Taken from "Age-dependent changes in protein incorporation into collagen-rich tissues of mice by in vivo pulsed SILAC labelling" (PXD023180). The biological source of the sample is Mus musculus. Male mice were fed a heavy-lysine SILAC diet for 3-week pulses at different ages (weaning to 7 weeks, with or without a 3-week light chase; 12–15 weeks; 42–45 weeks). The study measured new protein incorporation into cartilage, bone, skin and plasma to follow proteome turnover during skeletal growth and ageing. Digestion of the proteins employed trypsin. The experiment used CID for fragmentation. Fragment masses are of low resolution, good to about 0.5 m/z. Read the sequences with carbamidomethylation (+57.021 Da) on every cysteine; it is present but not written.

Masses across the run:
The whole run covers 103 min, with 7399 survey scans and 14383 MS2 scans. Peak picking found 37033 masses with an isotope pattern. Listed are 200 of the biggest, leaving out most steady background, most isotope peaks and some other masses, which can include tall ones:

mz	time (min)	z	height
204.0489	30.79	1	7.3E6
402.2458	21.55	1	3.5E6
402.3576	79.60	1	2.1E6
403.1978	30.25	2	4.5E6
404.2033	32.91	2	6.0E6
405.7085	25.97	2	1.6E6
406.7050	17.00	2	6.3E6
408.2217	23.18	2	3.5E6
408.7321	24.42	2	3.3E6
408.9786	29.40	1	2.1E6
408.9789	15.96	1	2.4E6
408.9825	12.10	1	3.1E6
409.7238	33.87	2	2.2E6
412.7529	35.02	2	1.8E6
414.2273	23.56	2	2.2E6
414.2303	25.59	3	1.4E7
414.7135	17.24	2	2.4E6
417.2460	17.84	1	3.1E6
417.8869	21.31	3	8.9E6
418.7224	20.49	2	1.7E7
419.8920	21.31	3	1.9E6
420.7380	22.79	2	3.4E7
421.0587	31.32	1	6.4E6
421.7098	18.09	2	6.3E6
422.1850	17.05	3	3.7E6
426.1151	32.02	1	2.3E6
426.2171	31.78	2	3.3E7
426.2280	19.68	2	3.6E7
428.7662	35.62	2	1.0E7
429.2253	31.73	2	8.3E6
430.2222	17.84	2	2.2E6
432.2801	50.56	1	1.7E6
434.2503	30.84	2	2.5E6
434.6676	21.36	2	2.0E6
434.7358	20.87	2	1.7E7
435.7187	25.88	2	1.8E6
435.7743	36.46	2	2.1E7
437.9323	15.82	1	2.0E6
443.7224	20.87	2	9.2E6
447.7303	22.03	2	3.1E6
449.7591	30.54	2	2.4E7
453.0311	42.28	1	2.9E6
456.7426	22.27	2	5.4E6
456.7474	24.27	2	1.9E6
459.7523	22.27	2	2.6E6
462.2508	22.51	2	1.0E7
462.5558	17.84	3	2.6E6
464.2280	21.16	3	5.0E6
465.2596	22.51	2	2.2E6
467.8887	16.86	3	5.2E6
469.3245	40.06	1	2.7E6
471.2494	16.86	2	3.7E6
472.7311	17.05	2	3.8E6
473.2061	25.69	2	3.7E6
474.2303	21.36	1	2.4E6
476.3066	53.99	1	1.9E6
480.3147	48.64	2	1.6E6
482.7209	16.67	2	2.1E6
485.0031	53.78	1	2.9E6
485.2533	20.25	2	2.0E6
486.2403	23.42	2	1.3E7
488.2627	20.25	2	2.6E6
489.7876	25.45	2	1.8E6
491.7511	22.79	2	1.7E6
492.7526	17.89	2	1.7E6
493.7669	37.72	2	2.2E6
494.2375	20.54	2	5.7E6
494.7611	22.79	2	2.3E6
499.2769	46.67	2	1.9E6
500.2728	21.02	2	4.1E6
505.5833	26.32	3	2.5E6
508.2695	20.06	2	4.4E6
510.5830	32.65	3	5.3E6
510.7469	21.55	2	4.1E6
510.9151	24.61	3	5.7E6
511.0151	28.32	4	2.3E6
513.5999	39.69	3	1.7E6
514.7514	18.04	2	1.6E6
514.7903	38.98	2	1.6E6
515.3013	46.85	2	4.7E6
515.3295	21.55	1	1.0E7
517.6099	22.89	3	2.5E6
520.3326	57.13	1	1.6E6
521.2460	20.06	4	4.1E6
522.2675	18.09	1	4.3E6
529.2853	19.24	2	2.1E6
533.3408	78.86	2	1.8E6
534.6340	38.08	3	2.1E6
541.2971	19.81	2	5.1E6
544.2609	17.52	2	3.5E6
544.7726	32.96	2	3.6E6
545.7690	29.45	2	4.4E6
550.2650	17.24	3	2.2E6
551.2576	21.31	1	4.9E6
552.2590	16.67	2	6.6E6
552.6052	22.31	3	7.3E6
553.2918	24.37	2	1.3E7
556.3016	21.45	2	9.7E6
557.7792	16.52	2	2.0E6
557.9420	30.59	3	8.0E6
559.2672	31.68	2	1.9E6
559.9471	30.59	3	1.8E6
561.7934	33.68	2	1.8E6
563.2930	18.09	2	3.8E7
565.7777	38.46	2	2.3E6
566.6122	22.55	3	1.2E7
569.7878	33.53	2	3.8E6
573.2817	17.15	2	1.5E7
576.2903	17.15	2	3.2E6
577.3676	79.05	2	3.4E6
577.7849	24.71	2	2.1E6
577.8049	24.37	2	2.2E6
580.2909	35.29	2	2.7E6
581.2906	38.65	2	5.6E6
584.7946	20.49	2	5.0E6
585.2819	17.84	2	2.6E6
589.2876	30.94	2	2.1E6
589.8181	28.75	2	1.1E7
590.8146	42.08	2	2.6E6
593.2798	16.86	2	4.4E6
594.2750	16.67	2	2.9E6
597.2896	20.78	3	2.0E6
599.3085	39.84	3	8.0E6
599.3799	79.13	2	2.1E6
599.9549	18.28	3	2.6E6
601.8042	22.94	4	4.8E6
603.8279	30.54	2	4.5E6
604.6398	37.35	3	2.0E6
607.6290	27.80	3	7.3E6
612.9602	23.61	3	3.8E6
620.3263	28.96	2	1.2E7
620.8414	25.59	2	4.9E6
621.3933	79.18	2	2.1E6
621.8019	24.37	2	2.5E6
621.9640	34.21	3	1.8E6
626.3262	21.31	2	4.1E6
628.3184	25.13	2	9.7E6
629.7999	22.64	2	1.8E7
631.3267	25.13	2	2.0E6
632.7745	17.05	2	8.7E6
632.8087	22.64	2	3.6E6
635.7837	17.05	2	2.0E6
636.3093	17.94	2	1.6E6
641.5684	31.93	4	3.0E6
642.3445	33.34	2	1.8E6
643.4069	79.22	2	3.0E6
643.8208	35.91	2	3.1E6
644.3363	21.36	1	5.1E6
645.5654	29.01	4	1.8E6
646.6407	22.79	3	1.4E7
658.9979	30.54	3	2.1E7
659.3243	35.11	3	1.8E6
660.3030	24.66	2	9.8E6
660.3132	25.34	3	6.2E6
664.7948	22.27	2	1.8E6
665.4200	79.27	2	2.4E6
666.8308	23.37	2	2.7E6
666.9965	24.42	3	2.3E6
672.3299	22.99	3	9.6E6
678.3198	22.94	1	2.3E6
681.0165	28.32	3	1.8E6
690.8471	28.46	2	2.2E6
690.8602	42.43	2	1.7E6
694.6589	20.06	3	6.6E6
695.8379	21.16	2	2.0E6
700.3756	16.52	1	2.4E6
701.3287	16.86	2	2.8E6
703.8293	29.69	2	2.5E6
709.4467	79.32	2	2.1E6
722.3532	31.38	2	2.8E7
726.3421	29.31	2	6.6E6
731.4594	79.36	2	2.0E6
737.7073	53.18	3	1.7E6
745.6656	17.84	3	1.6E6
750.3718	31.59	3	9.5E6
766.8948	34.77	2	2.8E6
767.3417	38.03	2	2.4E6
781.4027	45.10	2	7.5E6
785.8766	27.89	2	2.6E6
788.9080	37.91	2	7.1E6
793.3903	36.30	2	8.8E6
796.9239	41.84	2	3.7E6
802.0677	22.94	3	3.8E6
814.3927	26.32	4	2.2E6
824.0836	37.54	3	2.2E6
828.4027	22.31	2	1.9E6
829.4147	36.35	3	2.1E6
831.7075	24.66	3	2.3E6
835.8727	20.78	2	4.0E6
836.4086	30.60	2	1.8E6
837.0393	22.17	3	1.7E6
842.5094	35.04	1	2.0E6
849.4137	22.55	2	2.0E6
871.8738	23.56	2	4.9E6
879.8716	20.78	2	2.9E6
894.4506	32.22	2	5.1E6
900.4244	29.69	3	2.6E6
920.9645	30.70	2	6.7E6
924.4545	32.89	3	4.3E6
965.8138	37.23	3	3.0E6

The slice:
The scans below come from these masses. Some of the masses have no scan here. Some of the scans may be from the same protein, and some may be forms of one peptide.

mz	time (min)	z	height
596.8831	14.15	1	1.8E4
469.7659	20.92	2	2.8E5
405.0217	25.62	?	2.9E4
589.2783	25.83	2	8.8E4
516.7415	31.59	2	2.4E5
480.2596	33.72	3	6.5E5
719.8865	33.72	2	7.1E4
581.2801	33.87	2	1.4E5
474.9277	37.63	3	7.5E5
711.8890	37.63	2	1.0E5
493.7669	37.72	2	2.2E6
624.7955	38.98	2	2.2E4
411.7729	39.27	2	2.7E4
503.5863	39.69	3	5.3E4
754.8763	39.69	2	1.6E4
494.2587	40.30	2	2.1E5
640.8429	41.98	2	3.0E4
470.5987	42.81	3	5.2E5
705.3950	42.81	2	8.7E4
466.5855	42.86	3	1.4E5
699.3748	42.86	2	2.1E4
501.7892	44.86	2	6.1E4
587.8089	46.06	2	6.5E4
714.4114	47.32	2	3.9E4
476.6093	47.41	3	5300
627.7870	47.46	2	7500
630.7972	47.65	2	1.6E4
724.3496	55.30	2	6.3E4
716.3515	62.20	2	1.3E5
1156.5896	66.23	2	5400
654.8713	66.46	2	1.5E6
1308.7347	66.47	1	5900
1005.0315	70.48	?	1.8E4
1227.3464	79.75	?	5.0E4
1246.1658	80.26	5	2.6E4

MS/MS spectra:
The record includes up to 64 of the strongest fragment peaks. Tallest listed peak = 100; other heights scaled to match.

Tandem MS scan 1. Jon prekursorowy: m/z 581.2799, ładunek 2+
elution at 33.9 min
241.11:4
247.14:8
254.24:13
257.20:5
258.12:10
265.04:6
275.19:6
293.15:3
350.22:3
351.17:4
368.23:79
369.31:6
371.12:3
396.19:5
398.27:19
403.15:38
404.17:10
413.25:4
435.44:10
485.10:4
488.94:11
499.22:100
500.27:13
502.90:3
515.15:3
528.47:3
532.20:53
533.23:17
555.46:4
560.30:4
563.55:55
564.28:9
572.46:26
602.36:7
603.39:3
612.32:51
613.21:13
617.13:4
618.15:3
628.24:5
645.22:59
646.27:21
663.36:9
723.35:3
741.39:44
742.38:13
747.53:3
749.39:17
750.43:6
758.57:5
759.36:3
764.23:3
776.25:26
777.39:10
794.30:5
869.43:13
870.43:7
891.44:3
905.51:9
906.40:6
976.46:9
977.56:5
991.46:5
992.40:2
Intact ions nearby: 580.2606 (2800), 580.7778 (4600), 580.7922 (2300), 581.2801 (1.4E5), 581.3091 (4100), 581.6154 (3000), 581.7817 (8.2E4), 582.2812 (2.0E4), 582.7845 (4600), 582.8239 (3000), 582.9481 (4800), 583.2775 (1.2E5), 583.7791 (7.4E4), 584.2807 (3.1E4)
Candidate peptides: {"EYQELMNTK(+6)": "very high"}
Protein: Keratin, type II cytoskeletal 5 (Krt5, Q922U2) (or a close relative)
Fragment matches:
254.24  y2
265.04  a2
275.19  b2-H2O
293.15  b2
350.22  y3-H2O
351.17  y3-NH3
368.23  y3
369.31  y3 isotope
403.15  b3-H2O
435.44  y7 2+
499.22  y4
500.27  y4 isotope
532.20  b4-H2O
533.23  b4-H2O isotope
572.46  parent-H2O 2+
612.32  y5
613.21  y5 isotope
645.22  b5-H2O
663.36  b5
723.35  y6-H2O
741.39  y6
742.38  y6 isotope
776.25  b6-H2O
777.39  b6-H2O isotope
794.30  b6
869.43  y7
870.43  y7 isotope
891.44  b7-NH3
991.46  b8-H2O

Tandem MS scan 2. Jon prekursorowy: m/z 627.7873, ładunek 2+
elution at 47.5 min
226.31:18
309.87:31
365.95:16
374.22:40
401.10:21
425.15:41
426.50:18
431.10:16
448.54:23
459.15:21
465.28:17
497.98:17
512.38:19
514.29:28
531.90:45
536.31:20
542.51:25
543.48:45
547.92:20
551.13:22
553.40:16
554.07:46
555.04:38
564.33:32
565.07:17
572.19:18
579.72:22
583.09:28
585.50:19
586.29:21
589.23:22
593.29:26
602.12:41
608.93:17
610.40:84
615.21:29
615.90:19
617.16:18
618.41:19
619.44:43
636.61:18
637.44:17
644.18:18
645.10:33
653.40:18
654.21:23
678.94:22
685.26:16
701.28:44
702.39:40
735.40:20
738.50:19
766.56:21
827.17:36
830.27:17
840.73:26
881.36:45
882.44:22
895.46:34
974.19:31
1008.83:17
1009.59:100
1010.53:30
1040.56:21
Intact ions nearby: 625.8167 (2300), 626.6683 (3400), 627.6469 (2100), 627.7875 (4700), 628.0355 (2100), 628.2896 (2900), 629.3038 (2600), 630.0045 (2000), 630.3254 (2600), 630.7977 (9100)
Candidate peptides: {"NMQDLVEDYK": "very high"}
Protein: Keratin, type II cytoskeletal 5 (Krt5, Q922U2) (or a close relative)
Fragment matches:
374.22  b3
425.15  y3
554.07  y4
602.12  b5
653.40  y5
701.28  b6
830.27  b7
881.36  y7
882.44  y7 isotope
1009.59  y8
1010.53  y8 isotope

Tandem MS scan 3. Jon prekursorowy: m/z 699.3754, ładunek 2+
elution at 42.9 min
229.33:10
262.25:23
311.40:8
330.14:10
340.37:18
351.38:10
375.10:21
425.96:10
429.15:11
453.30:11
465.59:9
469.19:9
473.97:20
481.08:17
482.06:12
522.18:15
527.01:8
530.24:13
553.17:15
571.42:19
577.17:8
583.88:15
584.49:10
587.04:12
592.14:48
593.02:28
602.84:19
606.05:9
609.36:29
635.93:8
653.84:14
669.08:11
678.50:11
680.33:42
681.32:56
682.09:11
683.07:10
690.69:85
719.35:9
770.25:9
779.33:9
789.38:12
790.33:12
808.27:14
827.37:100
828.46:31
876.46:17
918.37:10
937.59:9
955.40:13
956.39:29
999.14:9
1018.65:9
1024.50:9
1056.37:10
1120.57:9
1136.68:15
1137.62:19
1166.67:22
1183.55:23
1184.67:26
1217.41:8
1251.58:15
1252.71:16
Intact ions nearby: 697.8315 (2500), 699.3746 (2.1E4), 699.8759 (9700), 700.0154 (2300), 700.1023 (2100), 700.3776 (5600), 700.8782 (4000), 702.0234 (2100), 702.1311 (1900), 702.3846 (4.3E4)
Candidate peptides: {"TLNNKFASFIDK": "very high"}
Protein: Keratin, type II cytoskeletal 5 (Krt5, Q922U2) (or a close relative)
Fragment matches:
262.25  y2
311.40  b3-H2O
375.10  y3
522.18  y4
553.17  b5-H2O
571.42  b5
592.14  y10 2+
609.36  y5
680.33  y6
690.69  parent-H2O 2+
789.38  b7
827.37  y7
828.46  y7 isotope
876.46  b8
955.40  y8
1136.68  b10
1183.55  y10
1251.58  b11

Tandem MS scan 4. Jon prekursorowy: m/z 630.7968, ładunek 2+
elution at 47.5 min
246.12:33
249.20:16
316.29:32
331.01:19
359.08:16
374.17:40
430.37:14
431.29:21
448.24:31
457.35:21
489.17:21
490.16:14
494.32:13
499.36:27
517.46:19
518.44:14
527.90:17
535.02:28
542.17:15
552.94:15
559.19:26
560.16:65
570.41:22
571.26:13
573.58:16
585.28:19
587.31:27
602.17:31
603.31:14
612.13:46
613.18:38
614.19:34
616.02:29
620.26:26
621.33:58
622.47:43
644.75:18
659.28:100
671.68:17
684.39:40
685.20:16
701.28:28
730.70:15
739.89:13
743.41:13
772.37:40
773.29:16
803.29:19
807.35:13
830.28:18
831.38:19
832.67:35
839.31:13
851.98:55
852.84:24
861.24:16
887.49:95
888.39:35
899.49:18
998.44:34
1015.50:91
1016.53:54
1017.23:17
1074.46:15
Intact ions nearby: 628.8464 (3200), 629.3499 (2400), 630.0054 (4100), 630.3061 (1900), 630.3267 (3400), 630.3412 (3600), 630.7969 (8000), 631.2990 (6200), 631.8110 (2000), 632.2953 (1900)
Against scan 2, the neutral mass is about 6.02 Da heavier. The peaks in common include scan 2's b3, b5, b6 and b7. Shifted by that mass: scan 2's y3 to 431.29, y4 to 560.16, y5 to 659.28, y7 to 887.49, y8 to 1015.50.
Candidate peptides: {"NMQDLVEDYK(+6)": "very high"}
Protein: Keratin, type II cytoskeletal 5 (Krt5, Q922U2) (or a close relative)
Fragment matches:
246.12  b2
316.29  y2
374.17  b3
431.29  y3
489.17  b4
560.16  y4
585.28  b5-NH3
602.17  b5
603.31  b5 isotope
659.28  y5
701.28  b6
772.37  y6
773.29  y6 isotope
830.28  b7
887.49  y7
888.39  y7 isotope
1015.50  y8
1016.53  y8 isotope

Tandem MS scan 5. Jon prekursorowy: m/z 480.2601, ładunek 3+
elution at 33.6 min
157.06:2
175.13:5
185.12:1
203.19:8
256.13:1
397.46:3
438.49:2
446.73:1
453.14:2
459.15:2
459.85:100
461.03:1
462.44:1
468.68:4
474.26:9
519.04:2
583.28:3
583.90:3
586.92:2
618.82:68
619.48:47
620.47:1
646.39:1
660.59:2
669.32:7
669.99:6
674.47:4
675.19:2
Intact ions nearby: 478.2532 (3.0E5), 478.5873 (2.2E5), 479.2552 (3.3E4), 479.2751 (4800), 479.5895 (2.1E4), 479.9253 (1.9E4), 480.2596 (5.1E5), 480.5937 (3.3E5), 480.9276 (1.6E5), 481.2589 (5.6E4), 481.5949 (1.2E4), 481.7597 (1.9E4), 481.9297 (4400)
Candidate peptides: {"TTAENEFVM(ox)LK(+6)K(+6)": "high"}
Protein: Keratin, type II cytoskeletal 5 (Krt5, Q922U2) (or a close relative)
Fragment matches:
175.13  a2
203.19  b2
474.26  parent-H2O 3+
583.28  y9 2+
618.82  y10 2+
669.32  y11 2+

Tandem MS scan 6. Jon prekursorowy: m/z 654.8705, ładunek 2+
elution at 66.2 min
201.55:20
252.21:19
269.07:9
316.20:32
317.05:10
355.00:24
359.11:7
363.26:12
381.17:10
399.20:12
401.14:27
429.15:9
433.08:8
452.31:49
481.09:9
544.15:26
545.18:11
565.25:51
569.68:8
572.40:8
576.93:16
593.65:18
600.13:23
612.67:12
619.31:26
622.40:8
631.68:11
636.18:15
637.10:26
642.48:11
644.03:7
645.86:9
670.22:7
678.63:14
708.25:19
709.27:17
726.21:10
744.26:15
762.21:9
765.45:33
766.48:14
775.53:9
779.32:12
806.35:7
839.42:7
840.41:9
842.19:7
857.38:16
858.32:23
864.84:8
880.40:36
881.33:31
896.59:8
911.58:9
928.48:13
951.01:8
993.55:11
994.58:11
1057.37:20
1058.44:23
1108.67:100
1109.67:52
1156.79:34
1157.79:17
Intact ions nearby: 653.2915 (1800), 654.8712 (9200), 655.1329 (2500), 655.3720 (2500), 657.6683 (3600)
Candidate peptides: {"SLDLDSIIAEVK(+6)": "very high"}
Protein: Keratin, type II cytoskeletal 5 (Krt5, Q922U2) (or a close relative)
Fragment matches:
252.21  y2
316.20  b3
363.26  y3-H2O
381.17  y3
401.14  a4
429.15  b4
452.31  y4
544.15  b5
545.18  b5 isotope
565.25  y5
645.86  parent-H2O 2+
678.63  y6
744.26  b7
765.45  y7
766.48  y7 isotope
839.42  b8-H2O
857.38  b8
880.40  y8
928.48  b9
993.55  y9
1057.37  b10
1108.67  y10
1109.67  y10 isotope
1156.79  b11
1157.79  b11 isotope

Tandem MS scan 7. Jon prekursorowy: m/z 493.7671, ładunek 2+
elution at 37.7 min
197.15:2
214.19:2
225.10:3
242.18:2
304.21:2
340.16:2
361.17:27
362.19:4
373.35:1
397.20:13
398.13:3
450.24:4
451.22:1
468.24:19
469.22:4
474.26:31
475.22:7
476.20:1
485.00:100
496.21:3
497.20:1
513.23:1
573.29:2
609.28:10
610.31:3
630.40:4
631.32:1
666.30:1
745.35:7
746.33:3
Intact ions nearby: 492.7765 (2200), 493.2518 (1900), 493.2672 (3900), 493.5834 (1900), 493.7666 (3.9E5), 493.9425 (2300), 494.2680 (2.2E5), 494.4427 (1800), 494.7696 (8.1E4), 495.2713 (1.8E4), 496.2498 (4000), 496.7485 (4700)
Candidate peptides: {"QLDGVLGER": "very high"}
Protein: Keratin, type II cytoskeletal 5 (Krt5, Q922U2) (or a close relative)
Fragment matches:
225.10  b2-NH3
340.16  b3-NH3
361.17  y3
362.19  y3 isotope
397.20  b4-NH3
398.13  b4-NH3 isotope
474.26  y4
475.22  y4 isotope
485.00  parent-H2O 2+
496.21  b5-NH3
513.23  b5
609.28  b6-NH3
610.31  b6-NH3 isotope
630.40  y6
631.32  y6 isotope
745.35  y7
746.33  y7 isotope

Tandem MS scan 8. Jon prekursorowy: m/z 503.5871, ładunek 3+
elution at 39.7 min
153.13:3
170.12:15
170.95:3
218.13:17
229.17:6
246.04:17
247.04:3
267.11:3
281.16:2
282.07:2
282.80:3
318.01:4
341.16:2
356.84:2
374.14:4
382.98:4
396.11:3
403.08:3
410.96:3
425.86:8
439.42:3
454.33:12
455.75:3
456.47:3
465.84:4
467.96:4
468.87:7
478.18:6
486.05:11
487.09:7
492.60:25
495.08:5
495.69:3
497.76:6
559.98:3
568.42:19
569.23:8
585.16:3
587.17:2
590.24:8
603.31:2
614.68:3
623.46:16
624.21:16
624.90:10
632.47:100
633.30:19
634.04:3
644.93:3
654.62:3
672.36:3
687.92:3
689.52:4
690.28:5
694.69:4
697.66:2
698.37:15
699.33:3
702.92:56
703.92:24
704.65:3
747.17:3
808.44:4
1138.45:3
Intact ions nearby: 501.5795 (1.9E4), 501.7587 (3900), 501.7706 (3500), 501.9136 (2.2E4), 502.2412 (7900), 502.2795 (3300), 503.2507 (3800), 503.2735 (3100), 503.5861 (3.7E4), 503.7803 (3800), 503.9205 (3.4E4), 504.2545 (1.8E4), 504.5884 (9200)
Compared with scan 4, this peptide measures about 248.16 Da heavier. Recurring here: scan 4's b2 and b3. Moved by the same mass: that scan's y4 to 808.44 (y6 here).
Candidate peptides: {"NMQDLVEDYK(+6)NK(+6)": "very high"}
Protein: Keratin, type II cytoskeletal 5 (Krt5, Q922U2) (or a close relative)
Fragment matches:
153.13  y1
218.13  a2
246.04  b2
267.11  y2
374.14  b3
454.33  y7 2+
568.42  y9 2+
623.46  y10-H2O 2+
632.47  y10 2+
808.44  y6

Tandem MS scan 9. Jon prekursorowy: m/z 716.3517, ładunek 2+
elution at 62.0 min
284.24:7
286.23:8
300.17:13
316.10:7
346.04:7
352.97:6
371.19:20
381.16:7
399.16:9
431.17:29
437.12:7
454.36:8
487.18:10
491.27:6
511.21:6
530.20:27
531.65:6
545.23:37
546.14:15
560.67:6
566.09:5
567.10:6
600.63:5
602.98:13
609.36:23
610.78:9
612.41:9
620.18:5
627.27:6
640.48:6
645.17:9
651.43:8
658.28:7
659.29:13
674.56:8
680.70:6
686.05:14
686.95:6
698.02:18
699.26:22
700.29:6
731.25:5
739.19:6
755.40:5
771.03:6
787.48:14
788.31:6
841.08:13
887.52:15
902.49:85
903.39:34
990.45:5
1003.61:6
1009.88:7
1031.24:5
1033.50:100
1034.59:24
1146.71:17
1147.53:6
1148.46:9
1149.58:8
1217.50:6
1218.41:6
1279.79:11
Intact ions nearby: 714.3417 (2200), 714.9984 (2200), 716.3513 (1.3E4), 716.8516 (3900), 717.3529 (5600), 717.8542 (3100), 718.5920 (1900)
Candidate peptides: {"VDALMDEINFMK(+6)": "very high"}
Protein: Keratin, type II cytoskeletal 5 (Krt5, Q922U2) (or a close relative)
Fragment matches:
284.24  y2
286.23  b3
371.19  a4
381.16  b4-H2O
399.16  b4
431.17  y3
530.20  b5
545.23  y4
546.14  y4 isotope
609.36  y10 2+
627.27  b6-H2O
645.17  b6
658.28  y5
787.48  y6
788.31  y6 isotope
887.52  b8
902.49  y7
903.39  y7 isotope
1033.50  y8
1034.59  y8 isotope
1146.71  y9
1147.53  y9 isotope
1148.46  b10
1149.58  b10 isotope
1217.50  y10
1218.41  y10 isotope
1279.79  b11

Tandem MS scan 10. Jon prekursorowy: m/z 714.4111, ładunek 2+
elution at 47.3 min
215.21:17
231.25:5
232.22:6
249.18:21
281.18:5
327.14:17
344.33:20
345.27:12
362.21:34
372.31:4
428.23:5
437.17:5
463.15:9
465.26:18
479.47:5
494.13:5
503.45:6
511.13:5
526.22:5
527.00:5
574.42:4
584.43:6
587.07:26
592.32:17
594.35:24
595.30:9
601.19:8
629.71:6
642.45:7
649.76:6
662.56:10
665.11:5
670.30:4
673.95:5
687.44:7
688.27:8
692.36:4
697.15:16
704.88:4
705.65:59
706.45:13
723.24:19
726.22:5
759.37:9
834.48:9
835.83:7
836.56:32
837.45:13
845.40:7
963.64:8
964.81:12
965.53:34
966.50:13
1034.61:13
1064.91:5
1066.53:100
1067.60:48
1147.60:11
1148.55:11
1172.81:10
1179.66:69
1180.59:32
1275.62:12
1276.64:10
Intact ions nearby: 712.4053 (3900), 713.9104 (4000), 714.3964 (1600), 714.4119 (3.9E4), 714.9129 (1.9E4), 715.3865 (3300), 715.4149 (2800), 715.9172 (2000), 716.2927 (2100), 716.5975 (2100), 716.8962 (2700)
Candidate peptides: {"NK(+6)LTELEEALQK(+6)": "very high"}
Protein: Keratin, type II cytoskeletal 5 (Krt5, Q922U2) (or a close relative)
Fragment matches:
231.25  b2-H2O
232.22  b2-NH3
249.18  b2
281.18  y2
344.33  b3-H2O
362.21  b3
463.15  b4
465.26  y4
574.42  b5-H2O
592.32  b5
594.35  y5
595.30  y5 isotope
687.44  b6-H2O
705.65  parent-H2O 2+
834.48  b7
836.56  y7
837.45  y7 isotope
963.64  b8
965.53  y8
966.50  y8 isotope
1034.61  b9
1066.53  y9
1067.60  y9 isotope
1147.60  b10
1179.66  y10
1180.59  y10 isotope
1275.62  b11
1276.64  b11 isotope

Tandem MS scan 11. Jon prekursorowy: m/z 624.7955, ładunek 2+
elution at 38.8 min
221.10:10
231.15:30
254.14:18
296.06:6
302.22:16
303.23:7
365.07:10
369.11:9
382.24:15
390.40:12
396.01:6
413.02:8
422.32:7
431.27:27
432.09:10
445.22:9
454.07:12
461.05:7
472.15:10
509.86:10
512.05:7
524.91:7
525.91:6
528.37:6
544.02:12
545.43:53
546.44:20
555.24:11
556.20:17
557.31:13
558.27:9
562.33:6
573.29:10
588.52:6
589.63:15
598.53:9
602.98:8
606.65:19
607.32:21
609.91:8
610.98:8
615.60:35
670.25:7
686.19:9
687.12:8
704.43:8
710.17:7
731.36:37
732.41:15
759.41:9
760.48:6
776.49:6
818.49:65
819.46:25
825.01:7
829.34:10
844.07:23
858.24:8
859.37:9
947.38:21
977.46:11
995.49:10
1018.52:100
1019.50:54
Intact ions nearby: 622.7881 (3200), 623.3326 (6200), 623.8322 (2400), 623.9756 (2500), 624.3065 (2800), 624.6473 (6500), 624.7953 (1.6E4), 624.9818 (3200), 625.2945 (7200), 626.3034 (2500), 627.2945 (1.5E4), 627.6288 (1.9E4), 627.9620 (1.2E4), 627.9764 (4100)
Candidate peptides: {"TEAESWYQTK(+6)": "very high"}
Protein: Keratin, type II cytoskeletal 5 (Krt5, Q922U2) (or a close relative)
Fragment matches:
231.15  b2
254.14  y2
302.22  b3
382.24  y3
431.27  b4
432.09  b4 isotope
509.86  y8 2+
528.37  y4-NH3
545.43  y4
546.44  y4 isotope
615.60  parent-H2O 2+
704.43  b6
731.36  y5
732.41  y5 isotope
818.49  y6
819.46  y6 isotope
947.38  y7
977.46  b8-H2O
995.49  b8
1018.52  y8
1019.50  y8 isotope

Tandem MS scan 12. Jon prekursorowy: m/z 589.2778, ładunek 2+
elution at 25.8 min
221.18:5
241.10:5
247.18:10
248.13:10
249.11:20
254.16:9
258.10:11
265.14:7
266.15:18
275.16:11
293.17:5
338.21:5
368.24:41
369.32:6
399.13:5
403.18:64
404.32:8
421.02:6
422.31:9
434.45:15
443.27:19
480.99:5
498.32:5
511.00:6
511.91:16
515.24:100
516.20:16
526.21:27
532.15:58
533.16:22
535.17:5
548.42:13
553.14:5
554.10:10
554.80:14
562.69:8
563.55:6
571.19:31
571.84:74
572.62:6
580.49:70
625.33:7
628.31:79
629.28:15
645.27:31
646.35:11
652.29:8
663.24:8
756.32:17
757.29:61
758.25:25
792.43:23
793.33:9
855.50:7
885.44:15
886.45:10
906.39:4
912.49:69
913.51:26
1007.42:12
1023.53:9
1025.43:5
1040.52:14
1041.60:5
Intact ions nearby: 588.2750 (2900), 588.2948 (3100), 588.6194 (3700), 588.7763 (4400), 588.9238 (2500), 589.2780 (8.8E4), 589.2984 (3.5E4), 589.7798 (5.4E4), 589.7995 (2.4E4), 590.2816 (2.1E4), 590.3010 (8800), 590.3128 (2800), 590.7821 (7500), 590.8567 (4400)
Compared with scan 1, this peptide measures about 16.00 Da heavier. The peaks in common include that scan's b2, b5, y2 and y3. Shifted by that mass, divided by the ion's charge: that scan's y4 to 515.24, y5 to 628.31, y6 to 757.29, y7 to 885.44, y7 2+ to 443.27.
Candidate peptides: {"EYQELM(ox)NTK(+6)": "very high"}
Protein: Keratin, type II cytoskeletal 5 (Krt5, Q922U2) (or a close relative)
Fragment matches:
254.16  y2
258.10  y4 2+
265.14  a2
275.16  b2-H2O
293.17  b2
368.24  y3
369.32  y3 isotope
403.18  b3-H2O
404.32  b3-H2O isotope
421.02  b3
443.27  y7 2+
498.32  y4-NH3
515.24  y4
516.20  y4 isotope
532.15  b4-H2O
580.49  parent-H2O 2+
628.31  y5
629.28  y5 isotope
645.27  b5-H2O
646.35  b5-H2O isotope
663.24  b5
757.29  y6
758.25  y6 isotope
885.44  y7
886.45  y7 isotope
906.39  b7-H2O
1007.42  b8-H2O
1025.43  b8

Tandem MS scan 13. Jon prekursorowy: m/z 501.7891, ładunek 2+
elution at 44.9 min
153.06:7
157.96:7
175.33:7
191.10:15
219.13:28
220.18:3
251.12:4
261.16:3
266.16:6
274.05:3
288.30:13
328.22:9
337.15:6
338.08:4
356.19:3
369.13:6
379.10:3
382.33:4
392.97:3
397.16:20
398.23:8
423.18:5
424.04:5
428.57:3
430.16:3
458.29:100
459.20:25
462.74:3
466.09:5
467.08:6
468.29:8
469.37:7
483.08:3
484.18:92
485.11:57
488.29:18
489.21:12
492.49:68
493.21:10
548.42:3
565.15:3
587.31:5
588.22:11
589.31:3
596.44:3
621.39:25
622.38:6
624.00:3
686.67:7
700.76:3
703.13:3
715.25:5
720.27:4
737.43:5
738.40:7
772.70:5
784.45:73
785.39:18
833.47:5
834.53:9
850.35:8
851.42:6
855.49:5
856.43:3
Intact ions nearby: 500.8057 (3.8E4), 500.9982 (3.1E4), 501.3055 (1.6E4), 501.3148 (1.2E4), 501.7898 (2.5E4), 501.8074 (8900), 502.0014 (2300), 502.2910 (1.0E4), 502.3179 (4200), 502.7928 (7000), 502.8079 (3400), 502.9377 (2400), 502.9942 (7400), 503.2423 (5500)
Candidate peptides: {"FAYNQLIK(+6)": "very high"}
Protein: Collagen alpha-2(VI) chain (Col6a2, Q02788)
Fragment matches:
153.06  y1
191.10  a2
219.13  b2
266.16  y2
492.49  parent-H2O 2+
621.39  y5
622.38  y5 isotope
720.27  b6-NH3
737.43  b6
784.45  y6
785.39  y6 isotope
833.47  b7-NH3
850.35  b7
851.42  b7 isotope
855.49  y7
856.43  y7 isotope

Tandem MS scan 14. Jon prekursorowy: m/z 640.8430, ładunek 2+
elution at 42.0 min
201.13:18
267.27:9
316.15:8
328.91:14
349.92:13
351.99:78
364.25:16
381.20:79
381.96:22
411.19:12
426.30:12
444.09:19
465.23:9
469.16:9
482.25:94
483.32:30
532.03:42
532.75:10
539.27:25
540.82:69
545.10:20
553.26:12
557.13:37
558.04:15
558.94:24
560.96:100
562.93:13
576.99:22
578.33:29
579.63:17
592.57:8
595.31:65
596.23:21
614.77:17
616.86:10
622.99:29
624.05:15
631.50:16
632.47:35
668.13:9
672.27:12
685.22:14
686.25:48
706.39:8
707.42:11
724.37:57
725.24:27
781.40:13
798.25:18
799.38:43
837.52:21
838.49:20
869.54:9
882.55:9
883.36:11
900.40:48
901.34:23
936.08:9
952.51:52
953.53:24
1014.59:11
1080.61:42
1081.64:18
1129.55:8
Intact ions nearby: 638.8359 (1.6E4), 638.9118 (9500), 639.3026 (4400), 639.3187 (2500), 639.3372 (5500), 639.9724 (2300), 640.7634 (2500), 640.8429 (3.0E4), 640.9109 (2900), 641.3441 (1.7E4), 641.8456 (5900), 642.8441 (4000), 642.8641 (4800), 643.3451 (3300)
Candidate peptides: {"SLDLQQNEISK(+6)": "very high"}
Protein: Leucine-rich repeat-containing protein 17 (Lrrc17, Q9CXD9)
Fragment matches:
201.13  b2
316.15  b3
411.19  b4-H2O
465.23  y4-NH3
482.25  y4
483.32  y4 isotope
539.27  b5-H2O
540.82  y9 2+
557.13  b5
558.04  b5 isotope
578.33  y5-H2O
685.22  b6
706.39  y6-H2O
724.37  y6
725.24  y6 isotope
781.40  b7-H2O
799.38  b7
1080.61  y9
1081.64  y9 isotope

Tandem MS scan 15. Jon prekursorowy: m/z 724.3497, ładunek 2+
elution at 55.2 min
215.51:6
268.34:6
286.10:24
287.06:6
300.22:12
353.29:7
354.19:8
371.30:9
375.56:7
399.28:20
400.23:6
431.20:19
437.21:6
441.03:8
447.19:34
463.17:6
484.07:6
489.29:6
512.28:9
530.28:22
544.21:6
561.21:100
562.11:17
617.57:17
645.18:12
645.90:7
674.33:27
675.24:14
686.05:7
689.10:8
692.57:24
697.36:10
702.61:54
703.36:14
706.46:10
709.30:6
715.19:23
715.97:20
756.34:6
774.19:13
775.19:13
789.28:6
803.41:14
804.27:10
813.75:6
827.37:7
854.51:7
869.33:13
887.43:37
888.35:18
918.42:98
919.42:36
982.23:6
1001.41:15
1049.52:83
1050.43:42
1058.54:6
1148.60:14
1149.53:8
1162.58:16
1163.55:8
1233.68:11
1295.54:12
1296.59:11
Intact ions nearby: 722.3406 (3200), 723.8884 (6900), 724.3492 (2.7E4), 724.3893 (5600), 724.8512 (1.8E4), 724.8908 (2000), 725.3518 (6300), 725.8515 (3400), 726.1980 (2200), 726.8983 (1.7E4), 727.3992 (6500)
Compared with scan 9, this peptide measures about 16.00 Da heavier. The peaks in common include scan 9's b3, b4, b5, b6, b8 and b10. Moved by the same mass: that scan's b11 to 1295.54, y2 to 300.22, y3 to 447.19, y4 to 561.21, y5 to 674.33.
Candidate peptides: {"VDALMDEINFM(ox)K(+6)": "very high"}
Protein: Keratin, type II cytoskeletal 5 (Krt5, Q922U2) (or a close relative)
Fragment matches:
286.10  b3
300.22  y2
371.30  a4
399.28  b4
400.23  b4 isotope
447.19  y3
512.28  b5-H2O
530.28  b5
544.21  y4-NH3
561.21  y4
562.11  y4 isotope
617.57  y10 2+
645.18  b6
674.33  y5
675.24  y5 isotope
715.19  parent-H2O 2+
756.34  b7-H2O
774.19  b7
803.41  y6
869.33  b8-H2O
887.43  b8
888.35  b8 isotope
918.42  y7
919.42  y7 isotope
1001.41  b9
1049.52  y8
1050.43  y8 isotope
1148.60  b10
1149.53  b10 isotope
1162.58  y9
1163.55  y9 isotope
1233.68  y10
1295.54  b11
1296.59  b11 isotope

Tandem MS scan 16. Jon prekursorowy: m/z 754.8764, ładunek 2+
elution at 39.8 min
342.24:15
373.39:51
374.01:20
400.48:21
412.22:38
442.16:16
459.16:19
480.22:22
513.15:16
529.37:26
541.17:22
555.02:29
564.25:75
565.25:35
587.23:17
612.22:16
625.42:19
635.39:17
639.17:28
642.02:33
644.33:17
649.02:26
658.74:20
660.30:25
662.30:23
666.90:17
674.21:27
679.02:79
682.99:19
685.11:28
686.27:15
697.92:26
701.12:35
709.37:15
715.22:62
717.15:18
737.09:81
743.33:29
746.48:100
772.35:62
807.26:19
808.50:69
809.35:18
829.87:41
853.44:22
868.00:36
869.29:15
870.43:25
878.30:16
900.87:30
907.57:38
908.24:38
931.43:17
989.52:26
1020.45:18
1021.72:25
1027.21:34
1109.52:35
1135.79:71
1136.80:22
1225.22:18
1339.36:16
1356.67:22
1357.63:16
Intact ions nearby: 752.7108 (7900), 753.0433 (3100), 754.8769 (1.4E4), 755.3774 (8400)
Relative to scan 4, the neutral mass is about 248.16 Da heavier. Shared peaks include that scan's b3 and b6. Moved by the same mass: scan 4's y2 to 564.25 (y4 here), y4 to 808.50 (y6 here), y5 to 907.57 (y7 here), y6 to 1020.45 (y8 here), y7 to 1135.79 (y9 here).
Candidate peptides: {"NMQDLVEDYK(+6)NK(+6)": "very high"}
Protein: Keratin, type II cytoskeletal 5 (Krt5, Q922U2) (or a close relative)
Fragment matches:
374.01  b3
564.25  y4
565.25  y4 isotope
662.30  y5-NH3
679.02  b11 2+ or y5
697.92  y11 2+
701.12  b6
808.50  y6
809.35  y6 isotope
907.57  y7
1020.45  y8
1135.79  y9
1136.80  y9 isotope
1356.67  b11
1357.63  b11 isotope

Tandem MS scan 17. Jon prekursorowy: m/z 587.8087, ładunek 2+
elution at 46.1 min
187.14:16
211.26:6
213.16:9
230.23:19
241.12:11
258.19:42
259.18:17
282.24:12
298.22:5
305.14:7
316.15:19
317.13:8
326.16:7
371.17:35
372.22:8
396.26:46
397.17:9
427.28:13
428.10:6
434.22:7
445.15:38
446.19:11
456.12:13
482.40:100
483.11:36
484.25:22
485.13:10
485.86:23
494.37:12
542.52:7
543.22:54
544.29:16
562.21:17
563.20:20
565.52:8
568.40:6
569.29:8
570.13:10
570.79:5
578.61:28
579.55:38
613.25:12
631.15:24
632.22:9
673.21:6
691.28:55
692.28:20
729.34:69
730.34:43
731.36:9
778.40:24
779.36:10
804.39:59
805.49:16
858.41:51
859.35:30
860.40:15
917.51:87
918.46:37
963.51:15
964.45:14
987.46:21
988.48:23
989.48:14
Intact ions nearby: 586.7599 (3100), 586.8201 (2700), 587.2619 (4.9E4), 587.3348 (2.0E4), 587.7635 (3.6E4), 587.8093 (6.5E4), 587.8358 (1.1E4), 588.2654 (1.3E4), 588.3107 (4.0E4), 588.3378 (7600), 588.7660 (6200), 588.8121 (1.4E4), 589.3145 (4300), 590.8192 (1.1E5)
Candidate peptides: {"WALLQ(deam)EQGTK": "moderate", "WALLQEQ(deam)GTK": "very low"}
Same sequence; the site is what is uncertain.
Protein: Keratin, type II cytoskeletal 5 (Krt5, Q922U2) (or a close relative)
Fragment matches under the best match:
258.19  b2
305.14  y3
371.17  b3
372.22  b3 isotope
484.25  b4
485.13  b4 isotope
562.21  y5
613.25  b5
673.21  y6-H2O
691.28  y6
692.28  y6 isotope
804.39  y7
805.49  y7 isotope
917.51  y8
918.46  y8 isotope
988.48  y9
989.48  y9 isotope

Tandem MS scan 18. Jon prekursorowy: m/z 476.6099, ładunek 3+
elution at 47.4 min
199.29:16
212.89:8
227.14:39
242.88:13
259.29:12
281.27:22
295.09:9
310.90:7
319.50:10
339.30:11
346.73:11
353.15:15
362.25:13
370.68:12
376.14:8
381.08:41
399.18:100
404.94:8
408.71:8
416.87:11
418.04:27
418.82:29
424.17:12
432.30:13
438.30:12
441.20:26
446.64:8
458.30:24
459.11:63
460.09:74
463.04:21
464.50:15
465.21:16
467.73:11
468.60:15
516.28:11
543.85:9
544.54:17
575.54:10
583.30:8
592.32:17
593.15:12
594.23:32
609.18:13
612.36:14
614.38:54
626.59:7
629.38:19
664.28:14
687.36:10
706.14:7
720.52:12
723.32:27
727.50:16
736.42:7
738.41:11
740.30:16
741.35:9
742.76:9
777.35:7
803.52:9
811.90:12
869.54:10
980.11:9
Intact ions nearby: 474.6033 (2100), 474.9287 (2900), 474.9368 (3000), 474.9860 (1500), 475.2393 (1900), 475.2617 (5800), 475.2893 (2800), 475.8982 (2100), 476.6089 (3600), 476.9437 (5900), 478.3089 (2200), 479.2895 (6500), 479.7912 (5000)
Same neutral mass as scan 10, in a different charge state and at about the same time. The peaks in common include that scan's b4, b5, y2, y4 and y5.
Candidate peptides: {"NK(+6)LTELEEALQK(+6)": "very high"}
Protein: Keratin, type II cytoskeletal 5 (Krt5, Q922U2) (or a close relative)
Fragment matches:
281.27  y2
353.15  b6 2+ or y6-H2O 2+
362.25  b3 or y6 2+
376.14  y3-H2O
408.71  b7-H2O 2+
418.82  y7 2+
463.04  b4
465.21  y4
592.32  b5
594.23  y5
629.38  b11-H2O 2+
723.32  y6

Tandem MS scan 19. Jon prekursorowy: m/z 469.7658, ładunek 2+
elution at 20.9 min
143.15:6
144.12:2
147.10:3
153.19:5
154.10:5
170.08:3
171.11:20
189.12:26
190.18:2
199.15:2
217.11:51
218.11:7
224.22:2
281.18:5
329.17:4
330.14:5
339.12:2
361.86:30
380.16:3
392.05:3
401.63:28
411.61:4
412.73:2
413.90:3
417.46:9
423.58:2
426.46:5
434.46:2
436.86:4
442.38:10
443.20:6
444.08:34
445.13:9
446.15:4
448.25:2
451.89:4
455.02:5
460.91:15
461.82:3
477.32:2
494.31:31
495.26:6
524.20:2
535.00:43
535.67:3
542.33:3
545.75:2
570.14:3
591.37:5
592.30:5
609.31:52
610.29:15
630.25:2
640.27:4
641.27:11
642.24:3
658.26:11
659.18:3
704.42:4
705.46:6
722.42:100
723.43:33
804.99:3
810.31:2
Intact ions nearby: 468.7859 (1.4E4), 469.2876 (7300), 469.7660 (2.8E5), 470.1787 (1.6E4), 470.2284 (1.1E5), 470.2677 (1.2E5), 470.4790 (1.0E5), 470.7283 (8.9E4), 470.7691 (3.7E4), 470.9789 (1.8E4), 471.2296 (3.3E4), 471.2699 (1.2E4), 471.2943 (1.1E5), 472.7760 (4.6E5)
Candidate peptides: {"SEINITQK(+6)": "low", "SENIITQK(+6)": "very low"}
The order of two neighbouring residues is in doubt.
Fragment matches under the best match:
153.19  y1
189.12  a2
217.11  b2
281.18  y2
330.14  b3
361.86  y6 2+
417.46  y7-H2O 2+
444.08  b4
445.13  b4 isotope
460.91  parent-H2O 2+
477.32  y4-H2O
591.37  y5-H2O
609.31  y5
610.29  y5 isotope
640.27  b6-H2O
641.27  b6-NH3
642.24  b6-NH3 isotope
658.26  b6
659.18  b6 isotope
704.42  y6-H2O
705.46  y6-NH3
722.42  y6
723.43  y6 isotope

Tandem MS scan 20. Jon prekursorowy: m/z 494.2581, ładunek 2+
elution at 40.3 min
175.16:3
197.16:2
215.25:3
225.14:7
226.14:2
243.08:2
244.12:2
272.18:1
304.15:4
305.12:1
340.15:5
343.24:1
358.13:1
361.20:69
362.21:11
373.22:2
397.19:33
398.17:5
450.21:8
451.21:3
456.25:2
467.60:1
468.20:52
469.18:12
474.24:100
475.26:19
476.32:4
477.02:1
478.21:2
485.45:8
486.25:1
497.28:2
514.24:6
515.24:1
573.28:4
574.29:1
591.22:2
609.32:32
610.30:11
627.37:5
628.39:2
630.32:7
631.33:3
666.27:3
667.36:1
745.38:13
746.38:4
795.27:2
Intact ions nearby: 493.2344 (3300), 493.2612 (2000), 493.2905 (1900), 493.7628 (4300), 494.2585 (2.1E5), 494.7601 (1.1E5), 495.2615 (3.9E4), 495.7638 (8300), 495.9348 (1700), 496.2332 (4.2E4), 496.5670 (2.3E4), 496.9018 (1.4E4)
Relative to scan 7, this peptide measures about 0.98 Da heavier. The peaks in common include scan 7's y3, y4, y6 and y7.
Candidate peptides: {"Q(deam)LDGVLGER": "high"}
Protein: Keratin, type II cytoskeletal 5 (Krt5, Q922U2) (or a close relative)
Fragment matches:
175.16  y1
215.25  a2
225.14  b2-H2O
304.15  y2
340.15  b3-H2O
361.20  y3
362.21  y3 isotope
373.22  y7 2+
397.19  b4-H2O
474.24  y4
475.26  y4 isotope
485.45  parent-H2O 2+
514.24  b5
515.24  b5 isotope
573.28  y5
574.29  y5 isotope
609.32  b6-H2O
627.37  b6
628.39  b6 isotope
630.32  y6
631.33  y6 isotope
666.27  b7-H2O
745.38  y7
746.38  y7 isotope

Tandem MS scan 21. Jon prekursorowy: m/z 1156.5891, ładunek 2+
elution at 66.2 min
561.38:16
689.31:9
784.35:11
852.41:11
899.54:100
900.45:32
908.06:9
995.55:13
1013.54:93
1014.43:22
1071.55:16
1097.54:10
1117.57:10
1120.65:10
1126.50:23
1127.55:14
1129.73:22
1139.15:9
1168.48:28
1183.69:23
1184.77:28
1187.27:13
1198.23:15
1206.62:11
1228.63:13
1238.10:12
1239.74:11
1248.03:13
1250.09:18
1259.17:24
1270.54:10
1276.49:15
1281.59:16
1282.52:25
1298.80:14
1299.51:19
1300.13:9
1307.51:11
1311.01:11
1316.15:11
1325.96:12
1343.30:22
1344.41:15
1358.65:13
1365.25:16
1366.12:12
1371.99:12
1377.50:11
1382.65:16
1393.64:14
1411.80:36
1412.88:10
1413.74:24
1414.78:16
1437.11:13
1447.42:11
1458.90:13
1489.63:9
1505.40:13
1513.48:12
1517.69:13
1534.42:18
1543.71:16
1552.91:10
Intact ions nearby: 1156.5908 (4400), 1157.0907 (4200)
Candidate peptides: {"EANGITSEVLDGLNPIQTDLGR": "high"}
Protein: Laminin subunit alpha-3 (Lama3, Q61789)
Fragment matches:
561.38  y5
689.31  y6
784.35  b8-H2O
899.54  y8
900.45  y8 isotope
995.55  y9-H2O
1013.54  y9
1014.43  y9 isotope
1183.69  y11
1281.59  b13-H2O or y12-NH3
1298.80  y12
1411.80  y13
1412.88  y13 isotope
1413.74  b14
1414.78  b14 isotope

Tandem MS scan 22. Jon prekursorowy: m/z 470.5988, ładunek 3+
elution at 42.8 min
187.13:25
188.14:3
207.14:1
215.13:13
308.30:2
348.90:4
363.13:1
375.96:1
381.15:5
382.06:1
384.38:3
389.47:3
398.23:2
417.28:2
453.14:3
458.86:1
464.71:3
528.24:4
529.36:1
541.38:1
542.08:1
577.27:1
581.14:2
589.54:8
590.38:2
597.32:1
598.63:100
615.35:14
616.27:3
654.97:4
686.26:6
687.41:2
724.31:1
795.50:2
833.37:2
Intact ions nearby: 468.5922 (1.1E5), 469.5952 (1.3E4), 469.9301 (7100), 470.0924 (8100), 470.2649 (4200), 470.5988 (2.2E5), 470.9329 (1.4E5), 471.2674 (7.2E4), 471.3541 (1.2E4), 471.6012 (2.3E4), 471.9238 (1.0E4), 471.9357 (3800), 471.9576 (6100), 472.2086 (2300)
Candidate peptides: {"TLNNK(+6)FASFIDK(+6)": "very high"}
Protein: Keratin, type II cytoskeletal 5 (Krt5, Q922U2) (or a close relative)
Fragment matches:
187.13  a2
215.13  b2
381.15  y3
382.06  y3 isotope
464.71  parent-H2O 3+
528.24  y4
529.36  y4 isotope
589.54  y10-H2O 2+
598.63  y10 2+
615.35  y5
616.27  y5 isotope
654.97  y11 2+
686.26  y6
687.41  y6 isotope
833.37  y7

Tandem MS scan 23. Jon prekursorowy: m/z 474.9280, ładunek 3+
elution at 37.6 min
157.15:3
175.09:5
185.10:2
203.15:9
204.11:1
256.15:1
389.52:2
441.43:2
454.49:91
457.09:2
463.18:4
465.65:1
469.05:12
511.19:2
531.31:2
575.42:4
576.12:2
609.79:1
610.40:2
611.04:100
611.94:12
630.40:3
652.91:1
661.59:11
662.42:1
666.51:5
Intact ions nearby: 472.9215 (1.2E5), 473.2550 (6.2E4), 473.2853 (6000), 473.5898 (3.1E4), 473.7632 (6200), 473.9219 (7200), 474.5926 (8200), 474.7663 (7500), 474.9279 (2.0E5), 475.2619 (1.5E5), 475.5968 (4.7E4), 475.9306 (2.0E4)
Compared with scan 5, the neutral mass is about 16.00 Da lighter. Shared peaks include that scan's b2. Shifted by that mass, divided by the ion's charge: scan 5's y9 2+ to 575.42, y10 2+ to 611.04, y11 2+ to 661.59.
Candidate peptides: {"TTAENEFVMLK(+6)K(+6)": "very high"}
Protein: Keratin, type II cytoskeletal 5 (Krt5, Q922U2) (or a close relative)
Fragment matches:
175.09  a2
203.15  b2
389.52  y6 2+
469.05  parent-H2O 3+
531.31  y4
575.42  y9 2+
611.04  y10 2+
630.40  y5
661.59  y11 2+

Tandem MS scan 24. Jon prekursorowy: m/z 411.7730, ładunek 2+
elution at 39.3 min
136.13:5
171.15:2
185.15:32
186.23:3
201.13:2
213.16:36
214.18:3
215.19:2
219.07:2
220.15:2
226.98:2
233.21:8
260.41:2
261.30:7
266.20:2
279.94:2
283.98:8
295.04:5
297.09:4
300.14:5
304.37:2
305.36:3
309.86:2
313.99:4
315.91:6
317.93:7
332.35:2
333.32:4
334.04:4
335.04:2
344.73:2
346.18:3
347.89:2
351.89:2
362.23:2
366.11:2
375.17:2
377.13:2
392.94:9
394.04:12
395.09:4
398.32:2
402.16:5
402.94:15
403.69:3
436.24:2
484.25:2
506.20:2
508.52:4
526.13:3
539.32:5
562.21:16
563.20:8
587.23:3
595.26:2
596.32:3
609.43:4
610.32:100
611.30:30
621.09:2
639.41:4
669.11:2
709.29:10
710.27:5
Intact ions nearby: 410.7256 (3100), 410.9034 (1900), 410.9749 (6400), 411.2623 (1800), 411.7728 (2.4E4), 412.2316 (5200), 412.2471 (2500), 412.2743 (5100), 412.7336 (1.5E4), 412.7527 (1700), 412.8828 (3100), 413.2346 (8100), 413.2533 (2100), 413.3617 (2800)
Candidate peptides: {"LVSLIGSK(+6)": "high"}
Protein: Proteasome subunit alpha type-1 (Psma1, Q9R1P4)
Fragment matches:
136.13  y1-NH3
185.15  a2
213.16  b2
297.09  y3
300.14  b3
402.94  parent-H2O 2+
610.32  y6
611.30  y6 isotope
709.29  y7
710.27  y7 isotope

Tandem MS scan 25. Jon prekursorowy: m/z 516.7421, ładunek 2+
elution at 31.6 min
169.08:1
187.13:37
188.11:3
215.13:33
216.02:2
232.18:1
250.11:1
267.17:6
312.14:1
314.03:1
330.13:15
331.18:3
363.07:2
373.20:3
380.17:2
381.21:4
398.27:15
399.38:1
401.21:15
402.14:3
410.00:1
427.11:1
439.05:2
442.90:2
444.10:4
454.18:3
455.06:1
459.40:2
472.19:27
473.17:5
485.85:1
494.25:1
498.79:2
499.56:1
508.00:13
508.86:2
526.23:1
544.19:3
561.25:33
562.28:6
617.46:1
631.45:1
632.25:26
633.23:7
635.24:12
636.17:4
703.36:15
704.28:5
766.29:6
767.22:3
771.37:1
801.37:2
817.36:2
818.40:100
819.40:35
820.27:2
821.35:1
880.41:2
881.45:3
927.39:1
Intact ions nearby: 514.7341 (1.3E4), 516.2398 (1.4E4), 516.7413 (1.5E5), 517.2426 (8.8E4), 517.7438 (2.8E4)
Candidate peptides: {"DVDAAYMNK(+6)": "very high"}
Protein: Keratin, type II cytoskeletal 5 (Krt5, Q922U2) (or a close relative)
Fragment matches:
187.13  a2
215.13  b2
267.17  y2
330.13  b3
373.20  a4
381.21  y3-NH3
398.27  y3
399.38  y3 isotope
401.21  b4
402.14  b4 isotope
454.18  b5-H2O
455.06  b5-H2O isotope
472.19  b5
473.17  b5 isotope
508.00  parent-H2O 2+
544.19  y4-NH3
561.25  y4
562.28  y4 isotope
632.25  y5
633.23  y5 isotope
635.24  b6
636.17  b6 isotope
703.36  y6
704.28  y6 isotope
766.29  b7
767.22  b7 isotope
801.37  y7-NH3
818.40  y7
819.40  y7 isotope

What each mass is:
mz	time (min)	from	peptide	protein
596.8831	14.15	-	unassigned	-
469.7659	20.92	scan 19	SEINITQK(+6) (only a guess)	-
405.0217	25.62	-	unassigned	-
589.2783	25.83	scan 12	EYQELM(ox)NTK(+6)	Krt5 (or a close relative)
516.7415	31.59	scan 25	DVDAAYMNK(+6)	Krt5 (or a close relative)
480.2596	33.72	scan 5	TTAENEFVM(ox)LK(+6)K(+6)	Krt5 (or a close relative)
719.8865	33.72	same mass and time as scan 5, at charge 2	TTAENEFVM(ox)LK(+6)K(+6)	Krt5 (or a close relative)
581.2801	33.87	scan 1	EYQELMNTK(+6)	Krt5 (or a close relative)
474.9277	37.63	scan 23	TTAENEFVMLK(+6)K(+6)	Krt5 (or a close relative)
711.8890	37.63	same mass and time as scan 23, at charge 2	TTAENEFVMLK(+6)K(+6)	Krt5 (or a close relative)
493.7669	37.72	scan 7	QLDGVLGER	Krt5 (or a close relative)
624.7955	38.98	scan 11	TEAESWYQTK(+6)	Krt5 (or a close relative)
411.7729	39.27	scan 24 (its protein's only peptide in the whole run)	LVSLIGSK(+6)	Psma1 (rests on one peptide)
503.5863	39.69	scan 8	NMQDLVEDYK(+6)NK(+6)	Krt5 (or a close relative)
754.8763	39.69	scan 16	NMQDLVEDYK(+6)NK(+6)	Krt5 (or a close relative)
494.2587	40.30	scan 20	Q(deam)LDGVLGER	Krt5 (or a close relative)
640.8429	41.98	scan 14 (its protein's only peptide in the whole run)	SLDLQQNEISK(+6)	Lrrc17 (rests on one peptide)
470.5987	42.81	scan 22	TLNNK(+6)FASFIDK(+6)	Krt5 (or a close relative)
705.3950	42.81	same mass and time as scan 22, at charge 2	TLNNK(+6)FASFIDK(+6)	Krt5 (or a close relative)
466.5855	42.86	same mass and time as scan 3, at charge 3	TLNNKFASFIDK	Krt5 (or a close relative)
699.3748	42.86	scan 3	TLNNKFASFIDK	Krt5 (or a close relative)
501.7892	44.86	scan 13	FAYNQLIK(+6)	Col6a2
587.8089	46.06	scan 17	WALLQ(deam)EQGTK (site uncertain)	Krt5 (or a close relative)
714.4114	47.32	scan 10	NK(+6)LTELEEALQK(+6)	Krt5 (or a close relative)
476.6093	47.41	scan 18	NK(+6)LTELEEALQK(+6)	Krt5 (or a close relative)
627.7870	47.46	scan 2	NMQDLVEDYK	Krt5 (or a close relative)
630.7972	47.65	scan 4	NMQDLVEDYK(+6)	Krt5 (or a close relative)
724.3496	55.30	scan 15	VDALMDEINFM(ox)K(+6)	Krt5 (or a close relative)
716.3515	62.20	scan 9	VDALMDEINFMK(+6)	Krt5 (or a close relative)
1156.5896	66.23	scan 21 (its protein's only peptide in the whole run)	EANGITSEVLDGLNPIQTDLGR	Lama3 (rests on one peptide)
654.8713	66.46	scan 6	SLDLDSIIAEVK(+6)	Krt5 (or a close relative)
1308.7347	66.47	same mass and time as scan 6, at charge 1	SLDLDSIIAEVK(+6)	Krt5 (or a close relative)
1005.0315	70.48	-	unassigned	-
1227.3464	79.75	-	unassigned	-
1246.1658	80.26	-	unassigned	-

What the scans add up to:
- Scans 1, 2, 3, 4, 5, 6, 7, 8, 9, 10, 11, 12, 15, 16, 17, 18, 20, 22, 23 and 25: 12 peptides of Keratin, type II cytoskeletal 5 (Krt5, Q922U2). These scans cover residues 168-179, 194-203, 223-231, 240-251, 260-280, 287-298, 326-337, 349-358, 424-435 and 446-454 of its 580 residues. 4 of the peptides could also come from a close relative.